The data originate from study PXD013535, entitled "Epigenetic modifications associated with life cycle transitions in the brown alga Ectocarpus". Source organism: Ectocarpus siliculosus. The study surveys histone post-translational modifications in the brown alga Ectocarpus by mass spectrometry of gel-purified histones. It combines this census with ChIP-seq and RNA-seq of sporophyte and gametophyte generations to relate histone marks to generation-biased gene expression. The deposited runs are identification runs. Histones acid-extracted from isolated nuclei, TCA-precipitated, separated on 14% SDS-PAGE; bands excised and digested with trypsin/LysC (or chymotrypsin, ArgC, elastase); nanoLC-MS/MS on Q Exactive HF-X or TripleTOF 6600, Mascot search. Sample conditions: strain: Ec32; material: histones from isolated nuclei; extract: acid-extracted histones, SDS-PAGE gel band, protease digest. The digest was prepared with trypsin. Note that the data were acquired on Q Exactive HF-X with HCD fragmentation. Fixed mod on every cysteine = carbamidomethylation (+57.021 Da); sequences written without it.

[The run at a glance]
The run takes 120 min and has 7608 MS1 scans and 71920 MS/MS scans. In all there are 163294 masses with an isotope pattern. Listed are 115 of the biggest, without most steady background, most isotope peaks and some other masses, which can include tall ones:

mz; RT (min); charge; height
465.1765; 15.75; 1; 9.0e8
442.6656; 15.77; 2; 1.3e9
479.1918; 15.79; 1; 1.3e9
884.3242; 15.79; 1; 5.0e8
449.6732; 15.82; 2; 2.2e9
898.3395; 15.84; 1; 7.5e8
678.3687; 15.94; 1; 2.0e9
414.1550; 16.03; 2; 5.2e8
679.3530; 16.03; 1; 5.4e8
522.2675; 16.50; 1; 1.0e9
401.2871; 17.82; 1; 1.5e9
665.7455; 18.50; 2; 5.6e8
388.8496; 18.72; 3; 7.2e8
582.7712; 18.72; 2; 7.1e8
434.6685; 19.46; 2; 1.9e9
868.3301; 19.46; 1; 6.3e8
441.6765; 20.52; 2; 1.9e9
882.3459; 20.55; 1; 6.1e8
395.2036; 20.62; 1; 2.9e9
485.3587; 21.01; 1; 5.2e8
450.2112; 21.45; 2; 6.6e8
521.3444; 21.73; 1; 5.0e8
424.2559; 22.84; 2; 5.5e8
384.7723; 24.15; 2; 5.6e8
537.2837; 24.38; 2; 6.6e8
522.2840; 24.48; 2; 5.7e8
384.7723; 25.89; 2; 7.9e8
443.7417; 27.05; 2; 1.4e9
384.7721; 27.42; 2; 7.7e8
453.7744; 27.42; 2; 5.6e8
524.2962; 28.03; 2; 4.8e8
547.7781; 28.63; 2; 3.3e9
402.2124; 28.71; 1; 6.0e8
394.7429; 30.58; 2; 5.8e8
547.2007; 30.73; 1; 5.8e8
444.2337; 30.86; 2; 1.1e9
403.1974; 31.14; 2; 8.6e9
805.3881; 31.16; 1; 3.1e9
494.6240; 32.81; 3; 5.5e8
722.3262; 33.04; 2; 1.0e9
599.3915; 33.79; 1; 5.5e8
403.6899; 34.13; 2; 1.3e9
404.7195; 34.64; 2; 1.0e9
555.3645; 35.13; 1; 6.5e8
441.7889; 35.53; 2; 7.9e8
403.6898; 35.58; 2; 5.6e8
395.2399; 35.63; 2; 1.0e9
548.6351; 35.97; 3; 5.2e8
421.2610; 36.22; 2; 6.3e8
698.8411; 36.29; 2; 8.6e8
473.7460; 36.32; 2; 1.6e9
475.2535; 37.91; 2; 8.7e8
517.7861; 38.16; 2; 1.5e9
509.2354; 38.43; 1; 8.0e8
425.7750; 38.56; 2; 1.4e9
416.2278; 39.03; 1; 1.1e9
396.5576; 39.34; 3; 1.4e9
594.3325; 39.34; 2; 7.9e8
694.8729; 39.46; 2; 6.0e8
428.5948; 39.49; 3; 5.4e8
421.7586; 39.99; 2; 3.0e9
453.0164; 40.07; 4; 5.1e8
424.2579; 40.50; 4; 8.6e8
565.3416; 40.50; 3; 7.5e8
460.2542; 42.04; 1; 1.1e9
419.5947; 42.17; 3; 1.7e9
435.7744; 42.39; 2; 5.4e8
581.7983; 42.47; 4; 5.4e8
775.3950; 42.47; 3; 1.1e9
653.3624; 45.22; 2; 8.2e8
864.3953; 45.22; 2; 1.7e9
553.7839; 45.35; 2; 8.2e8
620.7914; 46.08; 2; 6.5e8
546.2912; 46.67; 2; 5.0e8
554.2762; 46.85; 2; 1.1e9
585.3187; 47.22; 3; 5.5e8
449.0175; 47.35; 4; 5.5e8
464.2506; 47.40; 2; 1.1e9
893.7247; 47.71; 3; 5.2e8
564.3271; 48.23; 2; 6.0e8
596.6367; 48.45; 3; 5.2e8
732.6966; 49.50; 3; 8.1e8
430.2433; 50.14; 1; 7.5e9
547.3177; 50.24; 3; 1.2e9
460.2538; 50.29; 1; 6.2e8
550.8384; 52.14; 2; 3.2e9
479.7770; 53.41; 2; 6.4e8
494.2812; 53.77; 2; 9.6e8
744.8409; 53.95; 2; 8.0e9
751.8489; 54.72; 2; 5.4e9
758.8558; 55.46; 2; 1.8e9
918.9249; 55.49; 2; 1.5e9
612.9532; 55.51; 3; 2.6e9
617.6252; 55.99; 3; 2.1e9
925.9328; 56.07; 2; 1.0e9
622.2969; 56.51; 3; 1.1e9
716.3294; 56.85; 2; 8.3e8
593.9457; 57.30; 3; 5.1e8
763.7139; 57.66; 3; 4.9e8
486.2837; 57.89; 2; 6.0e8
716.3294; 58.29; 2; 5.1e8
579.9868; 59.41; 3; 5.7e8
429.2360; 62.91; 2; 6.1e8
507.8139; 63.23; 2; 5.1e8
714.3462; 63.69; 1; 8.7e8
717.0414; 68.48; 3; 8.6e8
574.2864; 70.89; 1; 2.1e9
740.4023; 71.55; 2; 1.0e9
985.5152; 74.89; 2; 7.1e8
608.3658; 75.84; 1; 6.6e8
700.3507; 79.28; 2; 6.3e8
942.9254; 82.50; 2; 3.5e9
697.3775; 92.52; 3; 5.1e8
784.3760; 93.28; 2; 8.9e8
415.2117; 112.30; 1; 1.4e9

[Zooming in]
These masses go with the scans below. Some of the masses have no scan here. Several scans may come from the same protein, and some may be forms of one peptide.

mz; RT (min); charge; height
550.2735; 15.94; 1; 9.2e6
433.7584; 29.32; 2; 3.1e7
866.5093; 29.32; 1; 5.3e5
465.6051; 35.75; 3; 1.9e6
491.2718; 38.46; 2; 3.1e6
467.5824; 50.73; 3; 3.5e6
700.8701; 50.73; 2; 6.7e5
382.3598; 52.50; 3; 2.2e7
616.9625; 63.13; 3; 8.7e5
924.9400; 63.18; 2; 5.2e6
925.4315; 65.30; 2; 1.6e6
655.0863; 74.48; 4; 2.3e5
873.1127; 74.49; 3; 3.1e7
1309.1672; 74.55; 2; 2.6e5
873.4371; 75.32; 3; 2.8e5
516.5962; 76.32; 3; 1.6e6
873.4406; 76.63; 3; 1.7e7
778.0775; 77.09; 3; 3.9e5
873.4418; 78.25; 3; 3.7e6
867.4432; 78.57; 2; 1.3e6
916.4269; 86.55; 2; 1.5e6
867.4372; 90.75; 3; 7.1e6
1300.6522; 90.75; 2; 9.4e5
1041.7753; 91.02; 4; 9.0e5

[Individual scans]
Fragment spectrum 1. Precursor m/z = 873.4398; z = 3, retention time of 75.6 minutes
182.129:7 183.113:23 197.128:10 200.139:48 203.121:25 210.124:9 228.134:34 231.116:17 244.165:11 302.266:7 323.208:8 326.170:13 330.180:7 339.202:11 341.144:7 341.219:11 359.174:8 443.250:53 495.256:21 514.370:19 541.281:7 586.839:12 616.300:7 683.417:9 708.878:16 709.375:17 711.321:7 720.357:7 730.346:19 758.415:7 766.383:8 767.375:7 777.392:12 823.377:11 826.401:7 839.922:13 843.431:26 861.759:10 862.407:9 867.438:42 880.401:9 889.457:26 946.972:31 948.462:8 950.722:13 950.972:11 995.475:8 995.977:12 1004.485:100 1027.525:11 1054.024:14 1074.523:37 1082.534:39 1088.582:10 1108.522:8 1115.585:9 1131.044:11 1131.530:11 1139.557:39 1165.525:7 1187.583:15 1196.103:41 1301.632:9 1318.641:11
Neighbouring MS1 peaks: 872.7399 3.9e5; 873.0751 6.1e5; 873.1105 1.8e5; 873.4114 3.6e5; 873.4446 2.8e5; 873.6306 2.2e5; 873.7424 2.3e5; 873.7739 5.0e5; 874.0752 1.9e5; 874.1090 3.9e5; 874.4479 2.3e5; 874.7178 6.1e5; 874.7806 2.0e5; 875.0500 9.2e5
Ions assigned: 514.370 -> y4 | 586.839 -> y10^2+ | 708.878 -> y12^2+ | 766.383 -> y13^2+ | 839.922 -> y14^2+ | 889.457 -> y15^2+ | 946.972 -> y16^2+ | 1004.485 -> y17^2+ | 1054.024 -> y18^2+ | 1082.534 -> y19^2+ | 1139.557 -> y20^2+ | 1196.103 -> y21^2+ | 228.134 -> b2 | 341.219 -> b3 | 995.475 -> b18^2+ | 995.977 -> y17-NH3^2+ | 1131.044 -> y20-NH3^2+ | 1187.583 -> y21-NH3^2+ | 210.124 -> b2-H2O | 323.208 -> b3-H2O | 495.256 -> b5-NH3 | 200.139 -> a2 | 867.438 -> precursor-H2O^3+ | 443.250 -> internal TDLI | 709.375 -> y12^2+ iso1
Shortlist:
#1 QVLNGVN(+0.98)DVFDEDTQRGTDLIIR 99%
From: Uncharacterized protein (Esi_0176_0063, D8LGT3)

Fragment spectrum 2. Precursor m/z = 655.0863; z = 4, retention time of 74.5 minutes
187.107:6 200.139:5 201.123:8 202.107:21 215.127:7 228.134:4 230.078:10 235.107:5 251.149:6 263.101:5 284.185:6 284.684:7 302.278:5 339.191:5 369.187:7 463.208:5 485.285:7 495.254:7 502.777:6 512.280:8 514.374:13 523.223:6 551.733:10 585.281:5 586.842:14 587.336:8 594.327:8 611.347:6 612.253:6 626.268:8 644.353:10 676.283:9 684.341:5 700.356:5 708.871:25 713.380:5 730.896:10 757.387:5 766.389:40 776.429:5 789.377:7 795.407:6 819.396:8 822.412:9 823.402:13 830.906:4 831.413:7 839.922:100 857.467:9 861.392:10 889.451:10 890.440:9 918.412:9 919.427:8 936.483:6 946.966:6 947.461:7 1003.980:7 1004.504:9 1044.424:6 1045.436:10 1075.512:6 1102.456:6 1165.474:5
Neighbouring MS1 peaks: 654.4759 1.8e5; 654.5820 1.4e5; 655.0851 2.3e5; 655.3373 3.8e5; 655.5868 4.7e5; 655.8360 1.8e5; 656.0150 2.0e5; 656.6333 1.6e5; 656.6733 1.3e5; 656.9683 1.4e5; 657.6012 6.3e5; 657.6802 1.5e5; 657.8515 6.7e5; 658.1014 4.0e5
Against scan 1, the neutral mass is about 0.98 Da lighter. Shared peaks include scan 1's b2, y4, y10^2+, y12^2+, y13^2+, y14^2+, y15^2+ and y16^2+. Moved by the same mass, divided by the ion's charge: scan 1's y17^2+ to 1003.980.
Ions assigned: 514.374 -> y4 | 586.842 -> y10^2+ | 644.353 -> y11^2+ | 708.871 -> y12^2+ | 766.389 -> y13^2+ | 839.922 -> y14^2+ | 889.451 -> y15^2+ | 946.966 -> y16^2+ | 1003.980 -> y17^2+ | 228.134 -> b2 | 512.280 -> b5 | 611.347 -> b6 | 700.356 -> y12-NH3^2+ | 757.387 -> y13-H2O^2+ | 830.906 -> y14-H2O^2+ | 831.413 -> y14-NH3^2+ | 495.254 -> b5-NH3 | 594.327 -> b6-NH3 | 822.412 -> b8-H2O | 823.402 -> b8-NH3 | 200.139 -> a2 | 230.078 -> internal ND | 235.107 -> internal FD-CO | 263.101 -> internal FD | 947.461 -> y16^2+ iso1
Shortlist:
#1 QVLNGVNDVFDEDTQRGTDLIIR 99%
From: Uncharacterized protein (Esi_0176_0063, D8LGT3)

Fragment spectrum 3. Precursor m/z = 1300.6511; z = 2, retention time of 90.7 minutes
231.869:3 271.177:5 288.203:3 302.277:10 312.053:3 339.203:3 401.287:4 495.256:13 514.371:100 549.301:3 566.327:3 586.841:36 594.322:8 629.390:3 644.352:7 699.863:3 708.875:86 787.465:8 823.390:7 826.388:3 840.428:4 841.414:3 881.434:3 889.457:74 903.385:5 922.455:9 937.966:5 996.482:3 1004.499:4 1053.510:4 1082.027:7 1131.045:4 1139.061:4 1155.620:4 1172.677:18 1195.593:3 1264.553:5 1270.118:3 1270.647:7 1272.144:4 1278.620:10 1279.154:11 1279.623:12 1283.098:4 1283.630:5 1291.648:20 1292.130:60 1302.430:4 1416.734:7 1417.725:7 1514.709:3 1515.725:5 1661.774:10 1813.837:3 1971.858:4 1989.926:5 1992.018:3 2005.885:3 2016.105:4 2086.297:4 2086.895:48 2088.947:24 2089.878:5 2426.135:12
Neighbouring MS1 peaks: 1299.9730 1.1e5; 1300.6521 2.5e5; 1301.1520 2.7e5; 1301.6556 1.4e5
Relative to scan 2, this peptide measures about 17.03 Da lighter. Shared peaks include scan 2's y4, y11^2+, y12^2+ and y15^2+. Moved by the same mass: scan 2's b5 to 495.256, b6 to 594.322.
Ions assigned: 288.203 -> y2 | 401.287 -> y3 | 514.371 -> y4 | 629.390 -> y5 | 787.465 -> y7 | 1172.677 -> y10 | 644.352 -> y11^2+ | 1416.734 -> y12 | 708.875 -> y12^2+ | 889.457 -> y15^2+ | 1053.510 -> y18^2+ | 1082.027 -> y19^2+ | 1139.061 -> y20^2+ | 1195.593 -> y21^2+ | 495.256 -> b5 | 594.322 -> b6 | 823.390 -> b8 | 922.455 -> b9 | 1813.837 -> b16 | 2086.895 -> b19 | 271.177 -> y2-NH3 | 699.863 -> y12-H2O^2+ | 937.966 -> y16-H2O^2+ | 1989.926 -> y17-NH3 | 566.327 -> a6 | 1291.648 -> precursor-H2O^2+ | 1292.130 -> precursor-NH3^2+ | 1417.725 -> y12 iso1
Shortlist:
#1 (-17.03)-QVLNGVNDVFDEDTQRGTDLIIR 99%
From: Uncharacterized protein (Esi_0176_0063, D8LGT3)

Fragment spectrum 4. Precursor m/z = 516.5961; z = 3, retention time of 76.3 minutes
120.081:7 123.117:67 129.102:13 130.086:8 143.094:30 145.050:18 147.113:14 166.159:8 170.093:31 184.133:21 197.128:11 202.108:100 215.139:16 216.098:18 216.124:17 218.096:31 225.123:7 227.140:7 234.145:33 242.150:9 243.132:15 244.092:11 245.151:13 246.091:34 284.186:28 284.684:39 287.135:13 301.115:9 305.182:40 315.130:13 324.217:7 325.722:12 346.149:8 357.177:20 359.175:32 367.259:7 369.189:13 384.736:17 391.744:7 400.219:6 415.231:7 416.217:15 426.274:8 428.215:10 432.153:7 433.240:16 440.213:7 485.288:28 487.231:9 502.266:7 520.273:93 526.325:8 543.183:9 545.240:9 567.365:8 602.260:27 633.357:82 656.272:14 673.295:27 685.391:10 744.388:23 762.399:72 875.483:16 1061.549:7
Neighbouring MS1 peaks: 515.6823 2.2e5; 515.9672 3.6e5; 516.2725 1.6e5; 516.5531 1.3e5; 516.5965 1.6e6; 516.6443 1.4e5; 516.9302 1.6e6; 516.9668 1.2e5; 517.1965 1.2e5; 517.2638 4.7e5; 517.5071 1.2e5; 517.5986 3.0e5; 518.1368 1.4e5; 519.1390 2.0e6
Ions assigned: 147.113 -> y1 | 234.145 -> y2 | 305.182 -> y3 | 433.240 -> y4 | 520.273 -> y5 | 633.357 -> y6 | 762.399 -> y7 | 875.483 -> y8 | 1061.549 -> y10 | 246.091 -> b2 | 359.175 -> b3 | 487.231 -> b4 | 602.260 -> b5 | 673.295 -> b6 | 129.102 -> y1-H2O | 130.086 -> y1-NH3 | 415.231 -> y4-H2O | 416.217 -> y4-NH3 | 502.266 -> y5-H2O | 744.388 -> y7-H2O | 656.272 -> b6-NH3 | 218.096 -> a2 | 215.139 -> internal LE-CO | 216.098 -> internal SQ | 225.123 -> internal LE-H2O | 242.150 -> internal LQ | 243.132 -> internal LE | 244.092 -> internal QD | 287.135 -> internal SQA | 315.130 -> internal QDA | 357.177 -> internal LQD | 400.219 -> internal LSQA | 428.215 -> internal LQDA
Shortlist:
#1 NMLQDALELSQASK 99%
From: Uncharacterized protein (Esi_0176_0063, D8LGT3)

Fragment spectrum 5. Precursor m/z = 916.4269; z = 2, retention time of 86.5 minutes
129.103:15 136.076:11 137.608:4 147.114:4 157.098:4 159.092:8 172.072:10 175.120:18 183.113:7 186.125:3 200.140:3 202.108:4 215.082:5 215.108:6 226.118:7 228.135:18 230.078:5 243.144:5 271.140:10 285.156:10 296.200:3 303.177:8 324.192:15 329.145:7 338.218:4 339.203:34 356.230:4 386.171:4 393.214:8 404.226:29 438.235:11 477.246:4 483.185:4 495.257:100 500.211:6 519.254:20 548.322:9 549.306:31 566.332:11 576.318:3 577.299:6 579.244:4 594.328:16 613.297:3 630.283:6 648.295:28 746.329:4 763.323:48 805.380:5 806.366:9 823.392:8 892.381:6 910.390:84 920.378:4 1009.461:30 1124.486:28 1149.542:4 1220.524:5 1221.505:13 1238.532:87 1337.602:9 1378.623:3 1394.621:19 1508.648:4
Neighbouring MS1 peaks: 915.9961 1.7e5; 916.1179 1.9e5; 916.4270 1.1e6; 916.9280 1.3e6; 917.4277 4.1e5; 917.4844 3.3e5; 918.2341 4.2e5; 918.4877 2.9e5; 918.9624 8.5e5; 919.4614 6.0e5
Relative to scan 3, the neutral mass is about 768.45 Da lighter. The peaks in common include scan 3's b5, b6 and b8. Moved by the same mass: scan 3's y10 to 404.226 (y3 here), y12 to 648.295 (y5 here).
Ions assigned: 175.120 -> y1 | 303.177 -> y2 | 404.226 -> y3 | 519.254 -> y4 | 648.295 -> y5 | 763.323 -> y6 | 910.390 -> y7 | 1009.461 -> y8 | 1124.486 -> y9 | 1238.532 -> y10 | 1337.602 -> y11 | 1394.621 -> y12 | 324.192 -> b3 | 438.235 -> b4 | 495.257 -> b5 | 594.328 -> b6 | 823.392 -> b8 | 630.283 -> y5-H2O | 892.381 -> y7-H2O | 1220.524 -> y10-H2O | 1221.505 -> y10-NH3 | 746.329 -> y13-NH3^2+ | 477.246 -> b5-H2O | 576.318 -> b6-H2O | 577.299 -> b6-NH3 | 805.380 -> b8-H2O | 806.366 -> b8-NH3 | 183.113 -> a2 | 296.200 -> a3 | 566.332 -> a6 | 129.103 -> internal GV-CO | 157.098 -> internal GV | 172.072 -> internal NG | 200.140 -> internal LN-CO | 228.135 -> internal LN | 230.078 -> internal ND | 271.140 -> internal NGV | 285.156 -> internal LNG | 329.145 -> internal VND | 386.171 -> internal GVND
Shortlist:
#1 (-17.03)-QVLNGVNDVFDEDTQR 99%
From: Uncharacterized protein (Esi_0176_0063, D8LGT3)

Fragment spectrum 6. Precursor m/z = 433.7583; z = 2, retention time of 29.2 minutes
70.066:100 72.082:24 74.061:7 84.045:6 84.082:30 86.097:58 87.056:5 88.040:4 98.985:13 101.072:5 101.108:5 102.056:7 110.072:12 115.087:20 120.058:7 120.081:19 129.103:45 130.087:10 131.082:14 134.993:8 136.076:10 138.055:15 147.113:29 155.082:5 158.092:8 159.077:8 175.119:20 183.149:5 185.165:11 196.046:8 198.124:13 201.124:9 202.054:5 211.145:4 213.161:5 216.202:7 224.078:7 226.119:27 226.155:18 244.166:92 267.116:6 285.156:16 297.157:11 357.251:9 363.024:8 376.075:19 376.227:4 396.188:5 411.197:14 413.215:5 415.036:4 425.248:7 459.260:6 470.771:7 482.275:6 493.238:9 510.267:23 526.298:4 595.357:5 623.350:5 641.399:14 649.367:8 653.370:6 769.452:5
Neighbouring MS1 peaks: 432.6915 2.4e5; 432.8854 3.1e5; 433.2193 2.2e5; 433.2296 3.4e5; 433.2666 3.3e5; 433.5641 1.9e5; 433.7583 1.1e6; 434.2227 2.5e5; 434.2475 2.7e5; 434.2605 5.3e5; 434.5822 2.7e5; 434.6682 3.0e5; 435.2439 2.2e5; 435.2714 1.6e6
Ions assigned: 147.113 -> y1 | 244.166 -> y2 | 357.251 -> y3 | 641.399 -> y6 | 769.452 -> y7 | 226.119 -> b2 | 297.157 -> b3 | 411.197 -> b4 | 510.267 -> b5 | 623.350 -> b6 | 129.103 -> y1-H2O | 130.087 -> y1-NH3 | 226.155 -> y2-H2O | 493.238 -> b5-NH3 | 198.124 -> a2 | 482.275 -> a5 | 595.357 -> a6 | 425.248 -> precursor-NH3^2+ | 183.149 -> internal LP-CO | 185.165 -> internal VL-CO | 211.145 -> internal LP | 213.161 -> internal VL | 285.156 -> internal ANV | 413.215 -> internal QANV | 70.066 -> imm(P) | 72.082 -> imm(V) | 84.045 -> imm(Q-NH3) | 84.082 -> imm(K-NH3) | 86.097 -> imm(L/I) | 87.056 -> imm(N) | 101.072 -> imm(Q) | 101.108 -> imm(K)
Shortlist:
#1 PQANVLPK 99%
From: Uncharacterized protein (Esi_0176_0063, D8LGT3)

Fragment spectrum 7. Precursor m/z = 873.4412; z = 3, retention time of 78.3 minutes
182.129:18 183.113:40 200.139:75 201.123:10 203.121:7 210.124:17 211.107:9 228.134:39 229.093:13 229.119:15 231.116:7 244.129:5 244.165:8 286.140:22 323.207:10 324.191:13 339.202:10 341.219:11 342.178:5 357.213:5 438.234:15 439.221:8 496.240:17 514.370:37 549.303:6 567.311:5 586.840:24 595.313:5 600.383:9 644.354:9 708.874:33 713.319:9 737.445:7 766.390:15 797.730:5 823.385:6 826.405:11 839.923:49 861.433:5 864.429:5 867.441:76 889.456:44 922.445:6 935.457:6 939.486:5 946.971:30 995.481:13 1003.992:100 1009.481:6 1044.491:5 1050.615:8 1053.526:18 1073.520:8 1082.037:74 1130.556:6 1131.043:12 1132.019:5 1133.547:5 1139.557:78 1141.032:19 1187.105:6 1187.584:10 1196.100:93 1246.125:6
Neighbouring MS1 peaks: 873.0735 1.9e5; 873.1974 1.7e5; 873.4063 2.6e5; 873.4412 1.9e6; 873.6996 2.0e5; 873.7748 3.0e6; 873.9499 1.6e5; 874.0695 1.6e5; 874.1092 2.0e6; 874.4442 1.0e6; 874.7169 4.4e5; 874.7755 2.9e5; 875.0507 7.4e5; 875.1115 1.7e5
The same precursor as scan 1, but 3 min later. A modification may sit on another residue here, which would move the fragments between the two sites. The peaks in common include scan 1's y10^2+, y12^2+, y13^2+, y14^2+, y15^2+, y16^2+, y20^2+ and y21^2+.
Ions assigned: 514.370 -> y4 | 586.840 -> y10^2+ | 644.354 -> y11^2+ | 708.874 -> y12^2+ | 766.390 -> y13^2+ | 839.923 -> y14^2+ | 889.456 -> y15^2+ | 946.971 -> y16^2+ | 1003.992 -> y17^2+ | 1053.526 -> y18^2+ | 1082.037 -> y19^2+ | 1139.557 -> y20^2+ | 1196.100 -> y21^2+ | 797.730 -> y21^3+ | 228.134 -> b2 | 341.219 -> b3 | 357.213 -> y6-NH3^2+ | 995.481 -> y17-NH3^2+ | 1073.520 -> y19-NH3^2+ | 1131.043 -> y20-NH3^2+ | 1187.584 -> y21-NH3^2+ | 210.124 -> b2-H2O | 211.107 -> b2-NH3 | 323.207 -> b3-H2O | 324.191 -> b3-NH3 | 438.234 -> b4-H2O | 439.221 -> b4-NH3 | 496.240 -> b5-NH3 | 595.313 -> b6-NH3 | 200.139 -> a2 | 867.441 -> precursor-H2O^3+ | 201.123 -> internal LN(+0.98)-CO | 229.119 -> internal LN(+0.98) | 286.140 -> internal LN(+0.98)G
Shortlist:
#1 QVLN(+0.98)GVNDVFDEDTQRGTDLIIR 99%
From: Uncharacterized protein (Esi_0176_0063, D8LGT3)

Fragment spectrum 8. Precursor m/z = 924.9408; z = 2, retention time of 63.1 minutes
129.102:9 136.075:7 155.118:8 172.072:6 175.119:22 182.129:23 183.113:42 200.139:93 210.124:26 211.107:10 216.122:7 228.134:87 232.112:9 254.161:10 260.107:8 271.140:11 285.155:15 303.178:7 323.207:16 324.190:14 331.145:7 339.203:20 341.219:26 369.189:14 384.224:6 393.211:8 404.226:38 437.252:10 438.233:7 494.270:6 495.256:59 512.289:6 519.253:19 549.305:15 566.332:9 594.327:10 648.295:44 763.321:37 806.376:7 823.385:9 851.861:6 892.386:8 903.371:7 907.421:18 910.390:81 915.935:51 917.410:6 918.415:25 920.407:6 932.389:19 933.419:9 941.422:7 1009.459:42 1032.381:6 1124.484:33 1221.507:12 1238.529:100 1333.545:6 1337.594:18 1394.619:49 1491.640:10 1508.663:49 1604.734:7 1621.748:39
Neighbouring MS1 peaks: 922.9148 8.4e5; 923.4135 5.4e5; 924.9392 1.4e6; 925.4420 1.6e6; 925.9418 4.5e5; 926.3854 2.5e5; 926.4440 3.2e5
Relative to scan 5, the neutral mass is about 17.03 Da heavier. The peaks in common include scan 5's y5, y6, y7, y8, y9, y10, y11 and y12. Moved by the same mass: that scan's b3 to 341.219, b5 to 512.289.
Ions assigned: 175.119 -> y1 | 303.178 -> y2 | 404.226 -> y3 | 519.253 -> y4 | 648.295 -> y5 | 763.321 -> y6 | 910.390 -> y7 | 1009.459 -> y8 | 1124.484 -> y9 | 1238.529 -> y10 | 1337.594 -> y11 | 1394.619 -> y12 | 1508.663 -> y13 | 1621.748 -> y14 | 228.134 -> b2 | 341.219 -> b3 | 512.289 -> b5 | 892.386 -> y7-H2O | 1221.507 -> y10-NH3 | 1491.640 -> y13-NH3 | 210.124 -> b2-H2O | 211.107 -> b2-NH3 | 323.207 -> b3-H2O | 324.190 -> b3-NH3 | 437.252 -> b4-H2O | 438.233 -> b4-NH3 | 494.270 -> b5-H2O | 495.256 -> b5-NH3 | 594.327 -> b6-NH3 | 200.139 -> a2 | 915.935 -> precursor-H2O^2+ | 172.072 -> internal NG | 271.140 -> internal NGV | 285.155 -> internal LNG | 384.224 -> internal VLNG
Shortlist:
#1 QVLNGVNDVFDEDTQR 99%
From: Uncharacterized protein (Esi_0176_0063, D8LGT3)

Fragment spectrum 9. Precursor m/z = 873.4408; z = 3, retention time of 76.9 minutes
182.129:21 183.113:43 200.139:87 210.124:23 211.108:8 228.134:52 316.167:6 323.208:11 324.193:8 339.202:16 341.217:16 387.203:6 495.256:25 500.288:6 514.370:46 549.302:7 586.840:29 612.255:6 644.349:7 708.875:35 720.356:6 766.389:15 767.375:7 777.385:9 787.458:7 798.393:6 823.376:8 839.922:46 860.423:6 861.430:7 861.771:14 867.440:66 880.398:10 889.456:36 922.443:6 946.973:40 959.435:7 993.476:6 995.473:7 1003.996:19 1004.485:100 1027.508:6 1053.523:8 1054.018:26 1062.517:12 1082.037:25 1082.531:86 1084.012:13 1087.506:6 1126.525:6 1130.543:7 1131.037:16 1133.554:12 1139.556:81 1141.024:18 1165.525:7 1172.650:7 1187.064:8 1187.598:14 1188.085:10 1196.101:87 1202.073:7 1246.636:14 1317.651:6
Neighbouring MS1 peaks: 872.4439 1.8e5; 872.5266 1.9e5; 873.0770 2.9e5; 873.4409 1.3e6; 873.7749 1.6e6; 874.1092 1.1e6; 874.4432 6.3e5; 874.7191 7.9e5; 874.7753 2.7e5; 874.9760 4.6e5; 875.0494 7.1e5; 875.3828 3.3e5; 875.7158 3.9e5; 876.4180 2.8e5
Same precursor as scan 7. A modification may sit on another residue here, which would move the fragments between the two sites. Shared peaks include scan 7's y11^2+, y12^2+, y13^2+, y14^2+, y15^2+, y16^2+, y20^2+ and y21^2+.
Ions assigned: 514.370 -> y4 | 787.458 -> y7 | 586.840 -> y10^2+ | 644.349 -> y11^2+ | 708.875 -> y12^2+ | 766.389 -> y13^2+ | 839.922 -> y14^2+ | 889.456 -> y15^2+ | 946.973 -> y16^2+ | 1004.485 -> y17^2+ | 1054.018 -> y18^2+ | 1082.531 -> y19^2+ | 1139.556 -> y20^2+ | 1196.101 -> y21^2+ | 228.134 -> b2 | 341.217 -> b3 | 995.473 -> b18^2+ | 1130.543 -> y20-H2O^2+ | 1131.037 -> y20-NH3^2+ | 210.124 -> b2-H2O | 211.108 -> b2-NH3 | 323.208 -> b3-H2O | 324.193 -> b3-NH3 | 495.256 -> b5-NH3 | 200.139 -> a2 | 867.440 -> precursor-H2O^3+
Shortlist:
#1 QVLNGVN(+0.98)DVFDEDTQRGTDLIIR 80%
#2 QVLN(+0.98)GVNDVFDEDTQRGTDLIIR 15%
The peaks do not settle the modification site.
From: Uncharacterized protein (Esi_0176_0063, D8LGT3)

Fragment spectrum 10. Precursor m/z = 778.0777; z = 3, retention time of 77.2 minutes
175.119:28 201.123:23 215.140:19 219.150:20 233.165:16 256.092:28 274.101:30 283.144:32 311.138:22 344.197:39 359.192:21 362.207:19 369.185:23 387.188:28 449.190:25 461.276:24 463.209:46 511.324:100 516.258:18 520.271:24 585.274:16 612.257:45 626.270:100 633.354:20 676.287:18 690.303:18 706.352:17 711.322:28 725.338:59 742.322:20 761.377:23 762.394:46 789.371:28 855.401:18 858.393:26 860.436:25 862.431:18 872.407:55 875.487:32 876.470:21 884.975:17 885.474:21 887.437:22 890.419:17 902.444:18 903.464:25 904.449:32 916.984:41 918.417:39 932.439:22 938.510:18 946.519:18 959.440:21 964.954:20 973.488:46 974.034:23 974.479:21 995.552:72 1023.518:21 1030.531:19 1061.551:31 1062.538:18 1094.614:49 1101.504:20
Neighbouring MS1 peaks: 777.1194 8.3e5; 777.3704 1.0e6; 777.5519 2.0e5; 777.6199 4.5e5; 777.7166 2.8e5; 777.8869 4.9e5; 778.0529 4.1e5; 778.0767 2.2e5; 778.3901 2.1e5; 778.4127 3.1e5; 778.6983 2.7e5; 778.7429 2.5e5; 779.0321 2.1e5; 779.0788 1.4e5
Against scan 4, the neutral mass is about 784.44 Da heavier. Shared peaks include scan 4's y5, y6, y7, y8 and y10. Shifted by that mass: scan 4's b2 to 1030.531 (b9 here).
Ions assigned: 520.271 -> y5 | 633.354 -> y6 | 762.394 -> y7 | 875.487 -> y8 | 946.519 -> y9 | 1061.551 -> y10 | 860.436 -> y15^2+ | 916.984 -> y16^2+ | 274.101 -> b3 | 387.188 -> b4 | 1030.531 -> b9 | 884.975 -> y16-CH4SO^2+ | 256.092 -> b3-H2O | 359.192 -> a4 | 885.474 -> y16-CH4SO^2+ iso1
Shortlist:
#1 GTDLIIRNM(+15.99)LQDALELSQASK 99%
From: Uncharacterized protein (Esi_0176_0063, D8LGT3)

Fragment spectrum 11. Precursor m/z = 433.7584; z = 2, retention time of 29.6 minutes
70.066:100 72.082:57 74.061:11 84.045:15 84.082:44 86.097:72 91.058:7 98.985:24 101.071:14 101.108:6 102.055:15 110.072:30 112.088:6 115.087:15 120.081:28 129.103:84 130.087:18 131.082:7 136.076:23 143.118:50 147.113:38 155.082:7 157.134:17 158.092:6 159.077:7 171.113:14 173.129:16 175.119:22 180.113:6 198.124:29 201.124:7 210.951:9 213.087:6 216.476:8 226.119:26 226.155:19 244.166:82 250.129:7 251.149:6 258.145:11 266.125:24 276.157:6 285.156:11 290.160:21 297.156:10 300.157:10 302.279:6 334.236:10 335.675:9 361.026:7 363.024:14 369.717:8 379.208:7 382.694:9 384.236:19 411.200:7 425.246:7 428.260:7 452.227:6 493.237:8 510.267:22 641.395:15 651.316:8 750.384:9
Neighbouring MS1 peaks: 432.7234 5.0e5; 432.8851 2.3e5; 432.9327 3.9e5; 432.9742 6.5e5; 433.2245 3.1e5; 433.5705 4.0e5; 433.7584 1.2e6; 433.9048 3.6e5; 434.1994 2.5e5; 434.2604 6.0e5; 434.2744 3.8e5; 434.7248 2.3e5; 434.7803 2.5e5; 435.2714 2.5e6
Same precursor as scan 6 and at about the same time. Shared peaks include scan 6's b2, b3, b4, b5, y1, y2 and y6.
Ions assigned: 147.113 -> y1 | 244.166 -> y2 | 641.395 -> y6 | 226.119 -> b2 | 297.156 -> b3 | 411.200 -> b4 | 510.267 -> b5 | 129.103 -> y1-H2O | 130.087 -> y1-NH3 | 226.155 -> y2-H2O | 493.237 -> b5-NH3 | 198.124 -> a2 | 425.246 -> precursor-NH3^2+ | 285.156 -> internal ANV | 70.066 -> imm(P) | 72.082 -> imm(V) | 84.045 -> imm(Q-NH3) | 84.082 -> imm(K-NH3) | 86.097 -> imm(L/I) | 101.071 -> imm(Q) | 101.108 -> imm(K)
Shortlist:
#1 PQANVLPK 99%
From: Uncharacterized protein (Esi_0176_0063, D8LGT3)

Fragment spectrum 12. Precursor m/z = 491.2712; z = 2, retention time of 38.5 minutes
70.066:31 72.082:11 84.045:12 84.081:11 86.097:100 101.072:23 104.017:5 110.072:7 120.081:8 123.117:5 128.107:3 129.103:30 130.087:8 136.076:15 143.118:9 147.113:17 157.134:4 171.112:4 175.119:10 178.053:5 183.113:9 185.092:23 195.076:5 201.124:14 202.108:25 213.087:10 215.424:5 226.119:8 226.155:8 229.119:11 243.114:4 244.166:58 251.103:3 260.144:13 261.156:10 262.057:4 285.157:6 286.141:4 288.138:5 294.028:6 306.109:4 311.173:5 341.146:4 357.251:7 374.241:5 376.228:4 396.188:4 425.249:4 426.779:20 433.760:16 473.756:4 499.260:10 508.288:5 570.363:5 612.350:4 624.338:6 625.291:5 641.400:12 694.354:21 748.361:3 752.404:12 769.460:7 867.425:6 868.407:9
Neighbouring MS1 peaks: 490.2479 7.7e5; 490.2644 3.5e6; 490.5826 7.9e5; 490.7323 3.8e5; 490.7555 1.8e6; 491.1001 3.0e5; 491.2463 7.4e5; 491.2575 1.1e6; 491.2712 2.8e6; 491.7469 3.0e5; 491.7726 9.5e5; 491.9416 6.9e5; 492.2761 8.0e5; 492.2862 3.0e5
Against scan 11, this peptide measures about 115.03 Da heavier. Recurring here: scan 11's y1, y2 and y6. Shifted by that mass: scan 11's b2 to 341.146 (b3 here), b5 to 625.291 (b6 here).
Ions assigned: 147.113 -> y1 | 244.166 -> y2 | 357.251 -> y3 | 570.363 -> y5 | 641.400 -> y6 | 769.460 -> y7 | 433.760 -> y8^2+ | 213.087 -> b2 | 341.146 -> b3 | 625.291 -> b6 | 129.103 -> y1-H2O | 130.087 -> y1-NH3 | 226.155 -> y2-H2O | 425.249 -> y8-NH3^2+ | 195.076 -> b2-H2O | 185.092 -> a2 | 226.119 -> internal PQ | 285.157 -> internal ANV | 70.066 -> imm(P) | 72.082 -> imm(V) | 84.045 -> imm(Q-NH3) | 84.081 -> imm(K-NH3) | 86.097 -> imm(L/I) | 101.072 -> imm(Q)
Shortlist:
#1 DPQANVLPK 99%
From: Uncharacterized protein (Esi_0176_0063, D8LGT3)

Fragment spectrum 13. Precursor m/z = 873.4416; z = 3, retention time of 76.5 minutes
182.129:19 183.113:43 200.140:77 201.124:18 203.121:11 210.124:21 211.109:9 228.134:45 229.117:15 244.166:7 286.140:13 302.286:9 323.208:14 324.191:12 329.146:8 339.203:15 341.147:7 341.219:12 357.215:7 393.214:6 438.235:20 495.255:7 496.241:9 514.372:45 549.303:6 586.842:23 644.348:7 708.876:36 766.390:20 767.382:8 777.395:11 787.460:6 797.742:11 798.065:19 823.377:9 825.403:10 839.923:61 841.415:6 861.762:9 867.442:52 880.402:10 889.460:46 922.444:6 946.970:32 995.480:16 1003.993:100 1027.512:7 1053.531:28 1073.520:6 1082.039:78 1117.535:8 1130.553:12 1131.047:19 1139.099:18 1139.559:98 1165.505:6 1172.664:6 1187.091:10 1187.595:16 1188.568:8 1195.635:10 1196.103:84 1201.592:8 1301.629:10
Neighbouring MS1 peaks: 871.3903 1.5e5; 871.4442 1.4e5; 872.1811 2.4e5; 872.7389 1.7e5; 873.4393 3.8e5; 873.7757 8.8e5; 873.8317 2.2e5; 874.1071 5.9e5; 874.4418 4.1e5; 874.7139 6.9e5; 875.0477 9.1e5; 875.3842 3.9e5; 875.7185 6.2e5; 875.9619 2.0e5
The same precursor as scan 7, but 2 min earlier. Recurring here: scan 7's y14^2+, y15^2+, y16^2+, y17^2+, y18^2+, y19^2+, y20^2+ and y21^2+.
Ions assigned: 514.372 -> y4 | 787.460 -> y7 | 1172.664 -> y10 | 586.842 -> y10^2+ | 644.348 -> y11^2+ | 708.876 -> y12^2+ | 766.390 -> y13^2+ | 839.923 -> y14^2+ | 889.460 -> y15^2+ | 946.970 -> y16^2+ | 1003.993 -> y17^2+ | 1053.531 -> y18^2+ | 1082.039 -> y19^2+ | 1139.559 -> y20^2+ | 1196.103 -> y21^2+ | 228.134 -> b2 | 341.219 -> b3 | 841.415 -> b8 | 357.215 -> y6-NH3^2+ | 1073.520 -> y19-NH3^2+ | 1130.553 -> y20-H2O^2+ | 1131.047 -> y20-NH3^2+ | 1187.091 -> y21-H2O^2+ | 1187.595 -> y21-NH3^2+ | 210.124 -> b2-H2O | 211.109 -> b2-NH3 | 323.208 -> b3-H2O | 324.191 -> b3-NH3 | 438.235 -> b4-H2O | 495.255 -> b5-H2O | 496.241 -> b5-NH3 | 200.140 -> a2 | 867.442 -> precursor-H2O^3+ | 201.124 -> internal LN(+0.98)-CO | 229.117 -> internal LN(+0.98) | 286.140 -> internal LN(+0.98)G | 329.146 -> internal VND
Shortlist:
#1 QVLN(+0.98)GVNDVFDEDTQRGTDLIIR 99%
From: Uncharacterized protein (Esi_0176_0063, D8LGT3)

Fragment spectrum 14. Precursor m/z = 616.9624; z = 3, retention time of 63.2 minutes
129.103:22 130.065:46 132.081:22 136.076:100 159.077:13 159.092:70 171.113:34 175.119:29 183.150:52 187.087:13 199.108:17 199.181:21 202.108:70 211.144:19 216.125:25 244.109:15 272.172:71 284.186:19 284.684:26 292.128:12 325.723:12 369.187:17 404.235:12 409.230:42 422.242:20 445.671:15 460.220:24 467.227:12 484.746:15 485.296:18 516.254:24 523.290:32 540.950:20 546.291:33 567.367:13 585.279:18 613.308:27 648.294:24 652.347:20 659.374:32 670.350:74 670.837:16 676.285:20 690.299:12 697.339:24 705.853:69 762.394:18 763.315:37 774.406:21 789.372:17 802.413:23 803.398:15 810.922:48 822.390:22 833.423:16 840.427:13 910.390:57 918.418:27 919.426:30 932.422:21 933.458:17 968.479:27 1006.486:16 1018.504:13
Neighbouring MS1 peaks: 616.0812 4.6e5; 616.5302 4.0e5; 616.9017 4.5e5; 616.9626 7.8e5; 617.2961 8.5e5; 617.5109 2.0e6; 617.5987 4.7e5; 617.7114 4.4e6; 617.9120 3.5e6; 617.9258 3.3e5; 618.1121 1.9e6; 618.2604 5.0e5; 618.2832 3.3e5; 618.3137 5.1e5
Same neutral mass as scan 8, at another charge and at about the same time. Shared peaks include scan 8's y1, y5, y6 and y7.
Ions assigned: 175.119 -> y1 | 648.294 -> y5 | 763.315 -> y6 | 910.390 -> y7 | 840.427 -> b8
Shortlist:
#1 QVLNGVNDVFDEDTQR 90%
From: Uncharacterized protein (Esi_0176_0063, D8LGT3)
Likely also present: TPPAGVFYQGWSATPIANGSLGHDIHHPR, 5+, precursor 617.51. Ions: 199.108 -> b2 | 272.172 -> y2 | 409.230 -> y3 | 523.290 -> b6 | 546.291 -> y4 | 659.374 -> y5 | 833.423 -> b8 | 968.479 -> y8 | 1018.504 -> b10

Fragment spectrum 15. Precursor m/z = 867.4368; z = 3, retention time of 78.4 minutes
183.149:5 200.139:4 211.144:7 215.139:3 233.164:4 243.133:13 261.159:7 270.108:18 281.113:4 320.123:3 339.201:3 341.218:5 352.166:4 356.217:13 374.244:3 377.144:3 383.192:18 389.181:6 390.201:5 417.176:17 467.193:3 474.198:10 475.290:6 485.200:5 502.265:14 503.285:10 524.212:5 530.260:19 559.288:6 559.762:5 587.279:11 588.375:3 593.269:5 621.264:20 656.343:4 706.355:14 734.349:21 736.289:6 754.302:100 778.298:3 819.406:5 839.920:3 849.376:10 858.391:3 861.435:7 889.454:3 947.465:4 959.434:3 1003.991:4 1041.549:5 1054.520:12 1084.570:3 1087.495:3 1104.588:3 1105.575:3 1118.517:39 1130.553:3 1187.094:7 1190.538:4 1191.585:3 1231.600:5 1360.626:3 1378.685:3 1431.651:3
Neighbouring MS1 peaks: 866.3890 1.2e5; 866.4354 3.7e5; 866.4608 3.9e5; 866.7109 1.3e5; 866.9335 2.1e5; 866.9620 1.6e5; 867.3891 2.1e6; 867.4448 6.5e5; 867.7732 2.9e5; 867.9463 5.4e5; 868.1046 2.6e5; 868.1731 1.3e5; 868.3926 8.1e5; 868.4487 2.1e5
Ions assigned: 839.920 -> y14^2+ | 889.454 -> y15^2+ | 1003.991 -> y17^2+ | 1130.553 -> y20^2+ | 1187.094 -> y21^2+ | 341.218 -> b3 | 200.139 -> a2 | 861.435 -> precursor-H2O^3+
Shortlist:
#1 QVLN(-17.03)GVNDVFDEDTQRGTDLIIR 35%
#2 other 65%
From: Uncharacterized protein (Esi_0176_0063, D8LGT3), if the peptide is right

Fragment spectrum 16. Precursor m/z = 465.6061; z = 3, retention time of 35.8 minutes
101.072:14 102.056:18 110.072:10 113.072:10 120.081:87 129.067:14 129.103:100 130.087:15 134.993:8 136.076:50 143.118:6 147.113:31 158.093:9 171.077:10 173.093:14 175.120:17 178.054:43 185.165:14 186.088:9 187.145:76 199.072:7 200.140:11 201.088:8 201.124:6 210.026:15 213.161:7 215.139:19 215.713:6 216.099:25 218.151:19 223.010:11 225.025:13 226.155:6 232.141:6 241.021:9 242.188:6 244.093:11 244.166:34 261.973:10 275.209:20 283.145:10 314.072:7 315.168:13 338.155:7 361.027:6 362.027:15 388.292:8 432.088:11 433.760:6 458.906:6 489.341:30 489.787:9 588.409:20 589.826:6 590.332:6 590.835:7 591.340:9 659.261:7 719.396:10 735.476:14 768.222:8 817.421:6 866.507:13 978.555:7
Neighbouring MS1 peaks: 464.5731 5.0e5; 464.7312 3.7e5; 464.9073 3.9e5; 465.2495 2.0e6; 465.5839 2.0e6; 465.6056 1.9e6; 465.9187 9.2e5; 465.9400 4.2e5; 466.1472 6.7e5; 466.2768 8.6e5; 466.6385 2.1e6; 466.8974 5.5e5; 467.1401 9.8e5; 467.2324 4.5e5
Against scan 12, this peptide measures about 413.27 Da heavier. Shared peaks include scan 12's y1, y2 and y8^2+.
Ions assigned: 147.113 -> y1 | 244.166 -> y2 | 866.507 -> y8 | 433.760 -> y8^2+ | 590.835 -> y11^2+ | 215.139 -> b2 | 129.103 -> y1-H2O | 130.087 -> y1-NH3 | 226.155 -> y2-H2O | 187.145 -> a2 | 101.072 -> imm(Q) | 591.340 -> y11^2+ iso1
Shortlist:
#1 TLAKDPQANVLPK 65%
#2 other 35%
From: Uncharacterized protein (Esi_0176_0063, D8LGT3), if the peptide is right

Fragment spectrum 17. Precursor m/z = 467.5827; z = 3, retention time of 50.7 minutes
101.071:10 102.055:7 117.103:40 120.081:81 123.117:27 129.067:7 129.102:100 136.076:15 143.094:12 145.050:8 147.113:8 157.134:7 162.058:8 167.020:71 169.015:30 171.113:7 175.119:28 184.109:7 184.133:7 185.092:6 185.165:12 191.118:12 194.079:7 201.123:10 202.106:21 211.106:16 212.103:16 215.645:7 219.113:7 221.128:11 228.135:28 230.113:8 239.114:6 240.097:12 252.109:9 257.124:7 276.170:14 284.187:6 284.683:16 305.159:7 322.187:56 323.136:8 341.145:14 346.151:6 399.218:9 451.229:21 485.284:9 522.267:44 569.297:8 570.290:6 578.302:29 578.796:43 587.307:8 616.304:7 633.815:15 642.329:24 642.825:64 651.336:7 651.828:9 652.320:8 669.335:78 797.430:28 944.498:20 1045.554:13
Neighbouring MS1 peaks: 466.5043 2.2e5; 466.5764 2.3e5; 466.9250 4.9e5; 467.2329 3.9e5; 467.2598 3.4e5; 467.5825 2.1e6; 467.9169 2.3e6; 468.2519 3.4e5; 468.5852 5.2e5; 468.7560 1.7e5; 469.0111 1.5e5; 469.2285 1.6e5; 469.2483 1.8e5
Ions assigned: 175.119 -> y1 | 322.187 -> y2 | 451.229 -> y3 | 522.267 -> y4 | 669.335 -> y5 | 797.430 -> y6 | 399.218 -> y6^2+ | 944.498 -> y7 | 1045.554 -> y8 | 587.307 -> y9^2+ | 651.336 -> y10^2+ | 228.135 -> b2 | 305.159 -> y2-NH3 | 578.302 -> y9-H2O^2+ | 578.796 -> y9-NH3^2+ | 642.329 -> y10-H2O^2+ | 642.825 -> y10-NH3^2+ | 211.106 -> b2-NH3 | 191.118 -> internal FA-CO | 212.103 -> internal QT-H2O | 219.113 -> internal FA | 230.113 -> internal QT | 257.124 -> internal QQ | 276.170 -> internal FK | 101.071 -> imm(Q) | 102.055 -> imm(E) | 120.081 -> imm(F)
Shortlist:
#1 VQQTFKFAEFR 99%
From: Uncharacterized protein (Esi_0176_0063, D8LGT3)

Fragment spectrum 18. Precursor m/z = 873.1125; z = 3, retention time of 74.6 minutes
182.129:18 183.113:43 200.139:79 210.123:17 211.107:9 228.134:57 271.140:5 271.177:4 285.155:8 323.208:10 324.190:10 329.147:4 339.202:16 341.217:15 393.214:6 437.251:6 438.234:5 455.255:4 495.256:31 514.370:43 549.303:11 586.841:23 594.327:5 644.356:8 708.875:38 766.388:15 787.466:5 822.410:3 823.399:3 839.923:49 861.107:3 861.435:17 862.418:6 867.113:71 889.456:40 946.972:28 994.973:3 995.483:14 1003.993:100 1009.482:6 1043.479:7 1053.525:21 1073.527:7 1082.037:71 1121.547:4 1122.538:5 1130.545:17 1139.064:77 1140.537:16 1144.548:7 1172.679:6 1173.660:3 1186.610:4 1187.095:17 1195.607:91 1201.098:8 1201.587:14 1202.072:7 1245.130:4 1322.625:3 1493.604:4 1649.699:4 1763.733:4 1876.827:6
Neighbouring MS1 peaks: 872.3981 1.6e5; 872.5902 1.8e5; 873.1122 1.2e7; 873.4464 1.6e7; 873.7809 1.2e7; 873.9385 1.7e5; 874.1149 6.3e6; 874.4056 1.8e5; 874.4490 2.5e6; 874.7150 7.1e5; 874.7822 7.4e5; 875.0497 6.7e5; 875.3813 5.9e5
The same neutral mass as scan 2, at another charge and at about the same time. Shared peaks include that scan's y10^2+, y11^2+, y12^2+, y13^2+, y14^2+, y15^2+, y16^2+ and y17^2+.
Ions assigned: 514.370 -> y4 | 787.466 -> y7 | 1172.679 -> y10 | 586.841 -> y10^2+ | 644.356 -> y11^2+ | 708.875 -> y12^2+ | 766.388 -> y13^2+ | 839.923 -> y14^2+ | 889.456 -> y15^2+ | 946.972 -> y16^2+ | 1003.993 -> y17^2+ | 1053.525 -> y18^2+ | 1082.037 -> y19^2+ | 1139.064 -> y20^2+ | 1195.607 -> y21^2+ | 1245.130 -> y22^2+ | 228.134 -> b2 | 341.217 -> b3 | 1201.587 -> b11 | 994.973 -> b18^2+ | 271.177 -> y2-NH3 | 995.483 -> y17-NH3^2+ | 1073.527 -> y19-NH3^2+ | 1130.545 -> y20-NH3^2+ | 1187.095 -> y21-NH3^2+ | 210.123 -> b2-H2O | 211.107 -> b2-NH3 | 323.208 -> b3-H2O | 324.190 -> b3-NH3 | 437.251 -> b4-H2O | 438.234 -> b4-NH3 | 495.256 -> b5-NH3 | 594.327 -> b6-NH3 | 822.410 -> b8-H2O | 823.399 -> b8-NH3 | 1043.479 -> b19-H2O^2+ | 200.139 -> a2 | 867.113 -> precursor-H2O^3+ | 271.140 -> internal NGV | 285.155 -> internal LNG | 329.147 -> internal VND
Shortlist:
#1 QVLNGVNDVFDEDTQRGTDLIIR 99%
From: Uncharacterized protein (Esi_0176_0063, D8LGT3)

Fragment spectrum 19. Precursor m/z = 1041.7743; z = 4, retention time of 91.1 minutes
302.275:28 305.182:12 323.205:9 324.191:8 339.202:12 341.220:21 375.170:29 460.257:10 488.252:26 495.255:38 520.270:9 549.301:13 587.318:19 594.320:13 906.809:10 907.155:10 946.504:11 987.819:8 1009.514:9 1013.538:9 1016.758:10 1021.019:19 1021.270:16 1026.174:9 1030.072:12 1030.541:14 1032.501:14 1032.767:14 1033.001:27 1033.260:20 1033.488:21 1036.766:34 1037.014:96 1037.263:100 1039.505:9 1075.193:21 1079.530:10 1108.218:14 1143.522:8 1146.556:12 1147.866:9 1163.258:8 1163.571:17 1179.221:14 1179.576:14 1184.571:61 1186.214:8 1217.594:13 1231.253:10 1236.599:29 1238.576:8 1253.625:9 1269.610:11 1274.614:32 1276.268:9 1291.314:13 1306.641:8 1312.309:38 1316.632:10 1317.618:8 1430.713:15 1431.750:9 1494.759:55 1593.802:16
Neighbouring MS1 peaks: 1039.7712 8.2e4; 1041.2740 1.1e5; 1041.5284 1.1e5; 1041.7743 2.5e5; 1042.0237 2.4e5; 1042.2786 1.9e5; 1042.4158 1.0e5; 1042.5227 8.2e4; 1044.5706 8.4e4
Ions assigned: 305.182 -> y3 | 520.270 -> y5 | 946.504 -> y9 | 987.819 -> y26^3+ | 1026.174 -> y27^3+ | 1075.193 -> y28^3+ | 1108.218 -> y29^3+ | 1146.556 -> y30^3+ | 1184.571 -> y31^3+ | 1217.594 -> y32^3+ | 1236.599 -> y33^3+ | 1274.614 -> y34^3+ | 1312.309 -> y35^3+ | 341.220 -> b3 | 323.205 -> b3-H2O | 324.191 -> b3-NH3 | 495.255 -> b5-NH3 | 594.320 -> b6-NH3 | 1036.766 -> precursor-H2O^4+ | 1037.014 -> precursor-NH3^4+ | 375.170 -> internal NM(+15.99)L | 1037.263 -> precursor-NH3^4+ iso1
Shortlist:
#1 QVLNGVNDVFDEDTQRGTDLIIRNM(+15.99)LQDALELSQASK at M+2 75%
#2 QVLNGVNDVFDEDTQRGTDLIIRN(+0.98)M(+15.99)LQDALELSQASK at M+1 5%
#3 other 20%
The 1 Da shift has two readings: isotope or deamidation.
From: Uncharacterized protein (Esi_0176_0063, D8LGT3), if the peptide is right

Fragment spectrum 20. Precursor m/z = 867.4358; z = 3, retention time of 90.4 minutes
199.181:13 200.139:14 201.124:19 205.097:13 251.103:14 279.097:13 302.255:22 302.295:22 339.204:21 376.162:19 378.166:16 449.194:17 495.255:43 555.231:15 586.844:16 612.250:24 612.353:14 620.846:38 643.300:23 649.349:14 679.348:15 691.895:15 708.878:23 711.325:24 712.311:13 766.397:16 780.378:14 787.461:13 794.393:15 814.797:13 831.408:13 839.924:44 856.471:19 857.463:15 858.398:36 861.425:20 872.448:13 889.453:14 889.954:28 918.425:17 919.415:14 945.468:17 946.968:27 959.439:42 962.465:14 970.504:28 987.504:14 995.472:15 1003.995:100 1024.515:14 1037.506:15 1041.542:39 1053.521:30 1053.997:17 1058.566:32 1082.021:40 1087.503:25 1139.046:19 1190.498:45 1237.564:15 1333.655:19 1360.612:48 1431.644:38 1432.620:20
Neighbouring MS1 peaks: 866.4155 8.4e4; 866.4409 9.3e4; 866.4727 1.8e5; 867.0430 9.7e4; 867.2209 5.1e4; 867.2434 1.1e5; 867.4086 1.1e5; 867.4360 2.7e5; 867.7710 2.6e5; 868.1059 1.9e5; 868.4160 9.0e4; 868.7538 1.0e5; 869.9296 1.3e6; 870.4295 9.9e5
Same neutral mass as scan 3, at another charge and at about the same time. Recurring here: that scan's b5, y7, y12^2+, y15^2+, y18^2+, y19^2+ and y20^2+.
Ions assigned: 787.461 -> y7 | 586.844 -> y10^2+ | 708.878 -> y12^2+ | 766.397 -> y13^2+ | 839.924 -> y14^2+ | 889.453 -> y15^2+ | 946.968 -> y16^2+ | 1003.995 -> y17^2+ | 1053.521 -> y18^2+ | 1082.021 -> y19^2+ | 1139.046 -> y20^2+ | 495.255 -> b5 | 831.408 -> y14-NH3^2+ | 995.472 -> y17-NH3^2+ | 861.425 -> precursor-H2O^3+ | 889.954 -> y15^2+ iso1
Shortlist:
#1 (-17.03)-QVLNGVNDVFDEDTQRGTDLIIR 99%
From: Uncharacterized protein (Esi_0176_0063, D8LGT3)

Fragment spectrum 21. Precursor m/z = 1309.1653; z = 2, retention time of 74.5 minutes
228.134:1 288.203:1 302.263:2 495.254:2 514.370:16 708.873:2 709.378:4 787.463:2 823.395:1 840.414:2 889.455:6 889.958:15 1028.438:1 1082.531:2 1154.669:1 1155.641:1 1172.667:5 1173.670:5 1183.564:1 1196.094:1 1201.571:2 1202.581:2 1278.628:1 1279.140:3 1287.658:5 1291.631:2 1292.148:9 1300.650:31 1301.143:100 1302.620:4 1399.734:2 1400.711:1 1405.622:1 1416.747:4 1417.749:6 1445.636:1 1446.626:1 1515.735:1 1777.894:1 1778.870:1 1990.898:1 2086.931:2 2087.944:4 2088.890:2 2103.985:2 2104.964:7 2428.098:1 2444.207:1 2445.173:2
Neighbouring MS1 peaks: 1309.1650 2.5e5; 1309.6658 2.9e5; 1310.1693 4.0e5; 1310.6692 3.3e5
The same neutral mass as scan 2, at another charge and at about the same time. Recurring here: scan 2's b2, y4, y12^2+ and y15^2+.
Ions assigned: 288.203 -> y2 | 514.370 -> y4 | 787.463 -> y7 | 1172.667 -> y10 | 1416.747 -> y12 | 708.873 -> y12^2+ | 1777.894 -> y15 | 889.455 -> y15^2+ | 228.134 -> b2 | 840.414 -> b8 | 1201.571 -> b11 | 1445.636 -> b13 | 2103.985 -> b19 | 1154.669 -> y10-H2O | 1155.641 -> y10-NH3 | 1399.734 -> y12-NH3 | 495.254 -> b5-NH3 | 823.395 -> b8-NH3 | 1183.564 -> b11-H2O | 2086.931 -> b19-NH3 | 1300.650 -> precursor-NH3^2+ | 1173.670 -> y10 iso1 | 1417.749 -> y12 iso1 | 1446.626 -> b13 iso1 | 2087.944 -> b19-NH3 iso1
Shortlist:
#1 QVLNGVNDVFDEDTQRGTDLIIR 90%
From: Uncharacterized protein (Esi_0176_0063, D8LGT3)

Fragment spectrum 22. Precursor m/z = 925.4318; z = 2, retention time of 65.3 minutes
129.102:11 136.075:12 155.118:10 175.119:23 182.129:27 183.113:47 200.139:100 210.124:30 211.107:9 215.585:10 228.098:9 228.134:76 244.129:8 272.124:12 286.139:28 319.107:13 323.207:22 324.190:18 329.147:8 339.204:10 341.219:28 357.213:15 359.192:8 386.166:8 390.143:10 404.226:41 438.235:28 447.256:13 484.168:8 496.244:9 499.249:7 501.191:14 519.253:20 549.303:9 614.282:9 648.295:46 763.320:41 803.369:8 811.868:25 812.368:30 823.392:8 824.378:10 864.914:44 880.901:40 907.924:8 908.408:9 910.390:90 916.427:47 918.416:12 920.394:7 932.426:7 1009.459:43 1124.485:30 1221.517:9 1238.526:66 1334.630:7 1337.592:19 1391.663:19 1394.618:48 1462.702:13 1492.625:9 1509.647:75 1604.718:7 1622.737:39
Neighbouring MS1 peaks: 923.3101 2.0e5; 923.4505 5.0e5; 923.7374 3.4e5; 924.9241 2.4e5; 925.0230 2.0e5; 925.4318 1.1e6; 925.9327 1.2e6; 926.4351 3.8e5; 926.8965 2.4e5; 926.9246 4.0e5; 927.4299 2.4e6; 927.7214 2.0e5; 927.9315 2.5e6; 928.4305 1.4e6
Against scan 8, the neutral mass is about 0.98 Da heavier. Recurring here: scan 8's y5, y6, y7, y8, y9, y10, y11 and y12. Moved by the same mass: scan 8's y13 to 1509.647, y14 to 1622.737.
Ions assigned: 175.119 -> y1 | 404.226 -> y3 | 519.253 -> y4 | 648.295 -> y5 | 763.320 -> y6 | 910.390 -> y7 | 1009.459 -> y8 | 1124.485 -> y9 | 1238.526 -> y10 | 1337.592 -> y11 | 1394.618 -> y12 | 1509.647 -> y13 | 1622.737 -> y14 | 811.868 -> y14^2+ | 228.134 -> b2 | 341.219 -> b3 | 1492.625 -> y13-NH3 | 1604.718 -> y14-H2O | 210.124 -> b2-H2O | 211.107 -> b2-NH3 | 323.207 -> b3-H2O | 324.190 -> b3-NH3 | 438.235 -> b4-H2O | 496.244 -> b5-NH3 | 823.392 -> b8-H2O | 824.378 -> b8-NH3 | 200.139 -> a2 | 916.427 -> precursor-H2O^2+ | 272.124 -> internal N(+0.98)GV | 286.139 -> internal LN(+0.98)G | 329.147 -> internal VND | 386.166 -> internal N(+0.98)GVN | 812.368 -> y14^2+ iso1
Shortlist:
#1 QVLN(+0.98)GVNDVFDEDTQR 99%
From: Uncharacterized protein (Esi_0176_0063, D8LGT3)

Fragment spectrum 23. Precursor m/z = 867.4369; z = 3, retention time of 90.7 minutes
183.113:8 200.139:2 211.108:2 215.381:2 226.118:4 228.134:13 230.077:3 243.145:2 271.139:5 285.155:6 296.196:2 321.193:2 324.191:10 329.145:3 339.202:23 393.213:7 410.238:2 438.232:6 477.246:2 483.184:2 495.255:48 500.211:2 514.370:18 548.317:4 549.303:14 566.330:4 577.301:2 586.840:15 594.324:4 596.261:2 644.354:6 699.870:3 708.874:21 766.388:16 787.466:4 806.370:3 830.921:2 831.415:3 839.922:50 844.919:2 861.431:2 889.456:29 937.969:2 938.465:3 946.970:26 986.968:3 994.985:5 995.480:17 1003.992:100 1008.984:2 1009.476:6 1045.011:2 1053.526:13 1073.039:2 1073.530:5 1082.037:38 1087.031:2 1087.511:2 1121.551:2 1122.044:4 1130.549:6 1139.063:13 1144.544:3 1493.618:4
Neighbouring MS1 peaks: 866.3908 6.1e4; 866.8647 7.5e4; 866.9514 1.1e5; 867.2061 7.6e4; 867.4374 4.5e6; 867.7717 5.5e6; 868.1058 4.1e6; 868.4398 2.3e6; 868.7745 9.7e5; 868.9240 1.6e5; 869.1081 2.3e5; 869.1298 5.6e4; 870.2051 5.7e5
The same neutral mass as scan 3, in a different charge state and at about the same time. Recurring here: scan 3's y4, y7, y11^2+, y12^2+, y15^2+, y18^2+, y19^2+ and y20^2+.
Ions assigned: 514.370 -> y4 | 787.466 -> y7 | 586.840 -> y10^2+ | 644.354 -> y11^2+ | 708.874 -> y12^2+ | 766.388 -> y13^2+ | 839.922 -> y14^2+ | 889.456 -> y15^2+ | 946.970 -> y16^2+ | 1003.992 -> y17^2+ | 1053.526 -> y18^2+ | 1082.037 -> y19^2+ | 1139.063 -> y20^2+ | 211.108 -> b2 | 324.191 -> b3 | 438.232 -> b4 | 495.255 -> b5 | 594.324 -> b6 | 699.870 -> y12-H2O^2+ | 830.921 -> y14-H2O^2+ | 831.415 -> y14-NH3^2+ | 937.969 -> y16-H2O^2+ | 938.465 -> y16-NH3^2+ | 994.985 -> y17-H2O^2+ | 995.480 -> y17-NH3^2+ | 1045.011 -> y18-NH3^2+ | 1073.039 -> y19-H2O^2+ | 1073.530 -> y19-NH3^2+ | 1130.549 -> y20-NH3^2+ | 477.246 -> b5-H2O | 577.301 -> b6-NH3 | 806.370 -> b8-NH3 | 183.113 -> a2 | 296.196 -> a3 | 410.238 -> a4 | 566.330 -> a6 | 861.431 -> precursor-H2O^3+ | 200.139 -> internal LN-CO | 228.134 -> internal LN | 230.077 -> internal ND | 271.139 -> internal NGV | 285.155 -> internal LNG | 329.145 -> internal VND
Shortlist:
#1 (-17.03)-QVLNGVNDVFDEDTQRGTDLIIR 99%
From: Uncharacterized protein (Esi_0176_0063, D8LGT3)

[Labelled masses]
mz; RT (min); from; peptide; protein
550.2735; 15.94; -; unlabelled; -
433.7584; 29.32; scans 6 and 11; PQANVLPK; Uncharacterized protein (D8LGT3)
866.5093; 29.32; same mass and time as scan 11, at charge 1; PQANVLPK; Uncharacterized protein (D8LGT3)
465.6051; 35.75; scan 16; TLAKDPQANVLPK (uncertain); Uncharacterized protein (D8LGT3), if the peptide is right
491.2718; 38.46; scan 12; DPQANVLPK; Uncharacterized protein (D8LGT3)
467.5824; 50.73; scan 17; VQQTFKFAEFR; Uncharacterized protein (D8LGT3)
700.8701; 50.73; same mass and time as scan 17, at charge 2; VQQTFKFAEFR; Uncharacterized protein (D8LGT3)
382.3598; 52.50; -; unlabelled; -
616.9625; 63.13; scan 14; QVLNGVNDVFDEDTQR; Uncharacterized protein (D8LGT3)
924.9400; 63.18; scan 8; QVLNGVNDVFDEDTQR; Uncharacterized protein (D8LGT3)
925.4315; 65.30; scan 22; QVLN(+0.98)GVNDVFDEDTQR; Uncharacterized protein (D8LGT3)
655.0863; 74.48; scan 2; QVLNGVNDVFDEDTQRGTDLIIR; Uncharacterized protein (D8LGT3)
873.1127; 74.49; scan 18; QVLNGVNDVFDEDTQRGTDLIIR; Uncharacterized protein (D8LGT3)
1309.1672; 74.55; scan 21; QVLNGVNDVFDEDTQRGTDLIIR; Uncharacterized protein (D8LGT3)
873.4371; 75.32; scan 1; QVLNGVN(+0.98)DVFDEDTQRGTDLIIR; Uncharacterized protein (D8LGT3)
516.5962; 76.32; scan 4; NMLQDALELSQASK; Uncharacterized protein (D8LGT3)
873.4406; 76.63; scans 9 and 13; QVLN(+0.98)GVNDVFDEDTQRGTDLIIR; Uncharacterized protein (D8LGT3)
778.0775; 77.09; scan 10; GTDLIIRNM(+15.99)LQDALELSQASK; Uncharacterized protein (D8LGT3)
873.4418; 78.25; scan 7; QVLN(+0.98)GVNDVFDEDTQRGTDLIIR; Uncharacterized protein (D8LGT3)
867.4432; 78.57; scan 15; QVLN(-17.03)GVNDVFDEDTQRGTDLIIR (only a guess); Uncharacterized protein (D8LGT3), if the peptide is right
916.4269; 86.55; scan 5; (-17.03)-QVLNGVNDVFDEDTQR; Uncharacterized protein (D8LGT3)
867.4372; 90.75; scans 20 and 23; (-17.03)-QVLNGVNDVFDEDTQRGTDLIIR; Uncharacterized protein (D8LGT3)
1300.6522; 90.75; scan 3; (-17.03)-QVLNGVNDVFDEDTQRGTDLIIR; Uncharacterized protein (D8LGT3)
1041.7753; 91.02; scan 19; QVLNGVNDVFDEDTQRGTDLIIRNM(+15.99)LQDALELSQASK at M+2 (uncertain); Uncharacterized protein (D8LGT3), if the peptide is right

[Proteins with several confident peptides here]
- Scans 1, 2, 3, 4, 5, 6, 7, 8, 9, 10, 11, 12, 13, 14, 17, 18, 20, 21, 22 and 23: 7 peptides of Uncharacterized protein (Esi_0176_0063, D8LGT3). These scans cover residues 132-188 of its 221 residues. Scans 15, 16 and 19 may belong here too.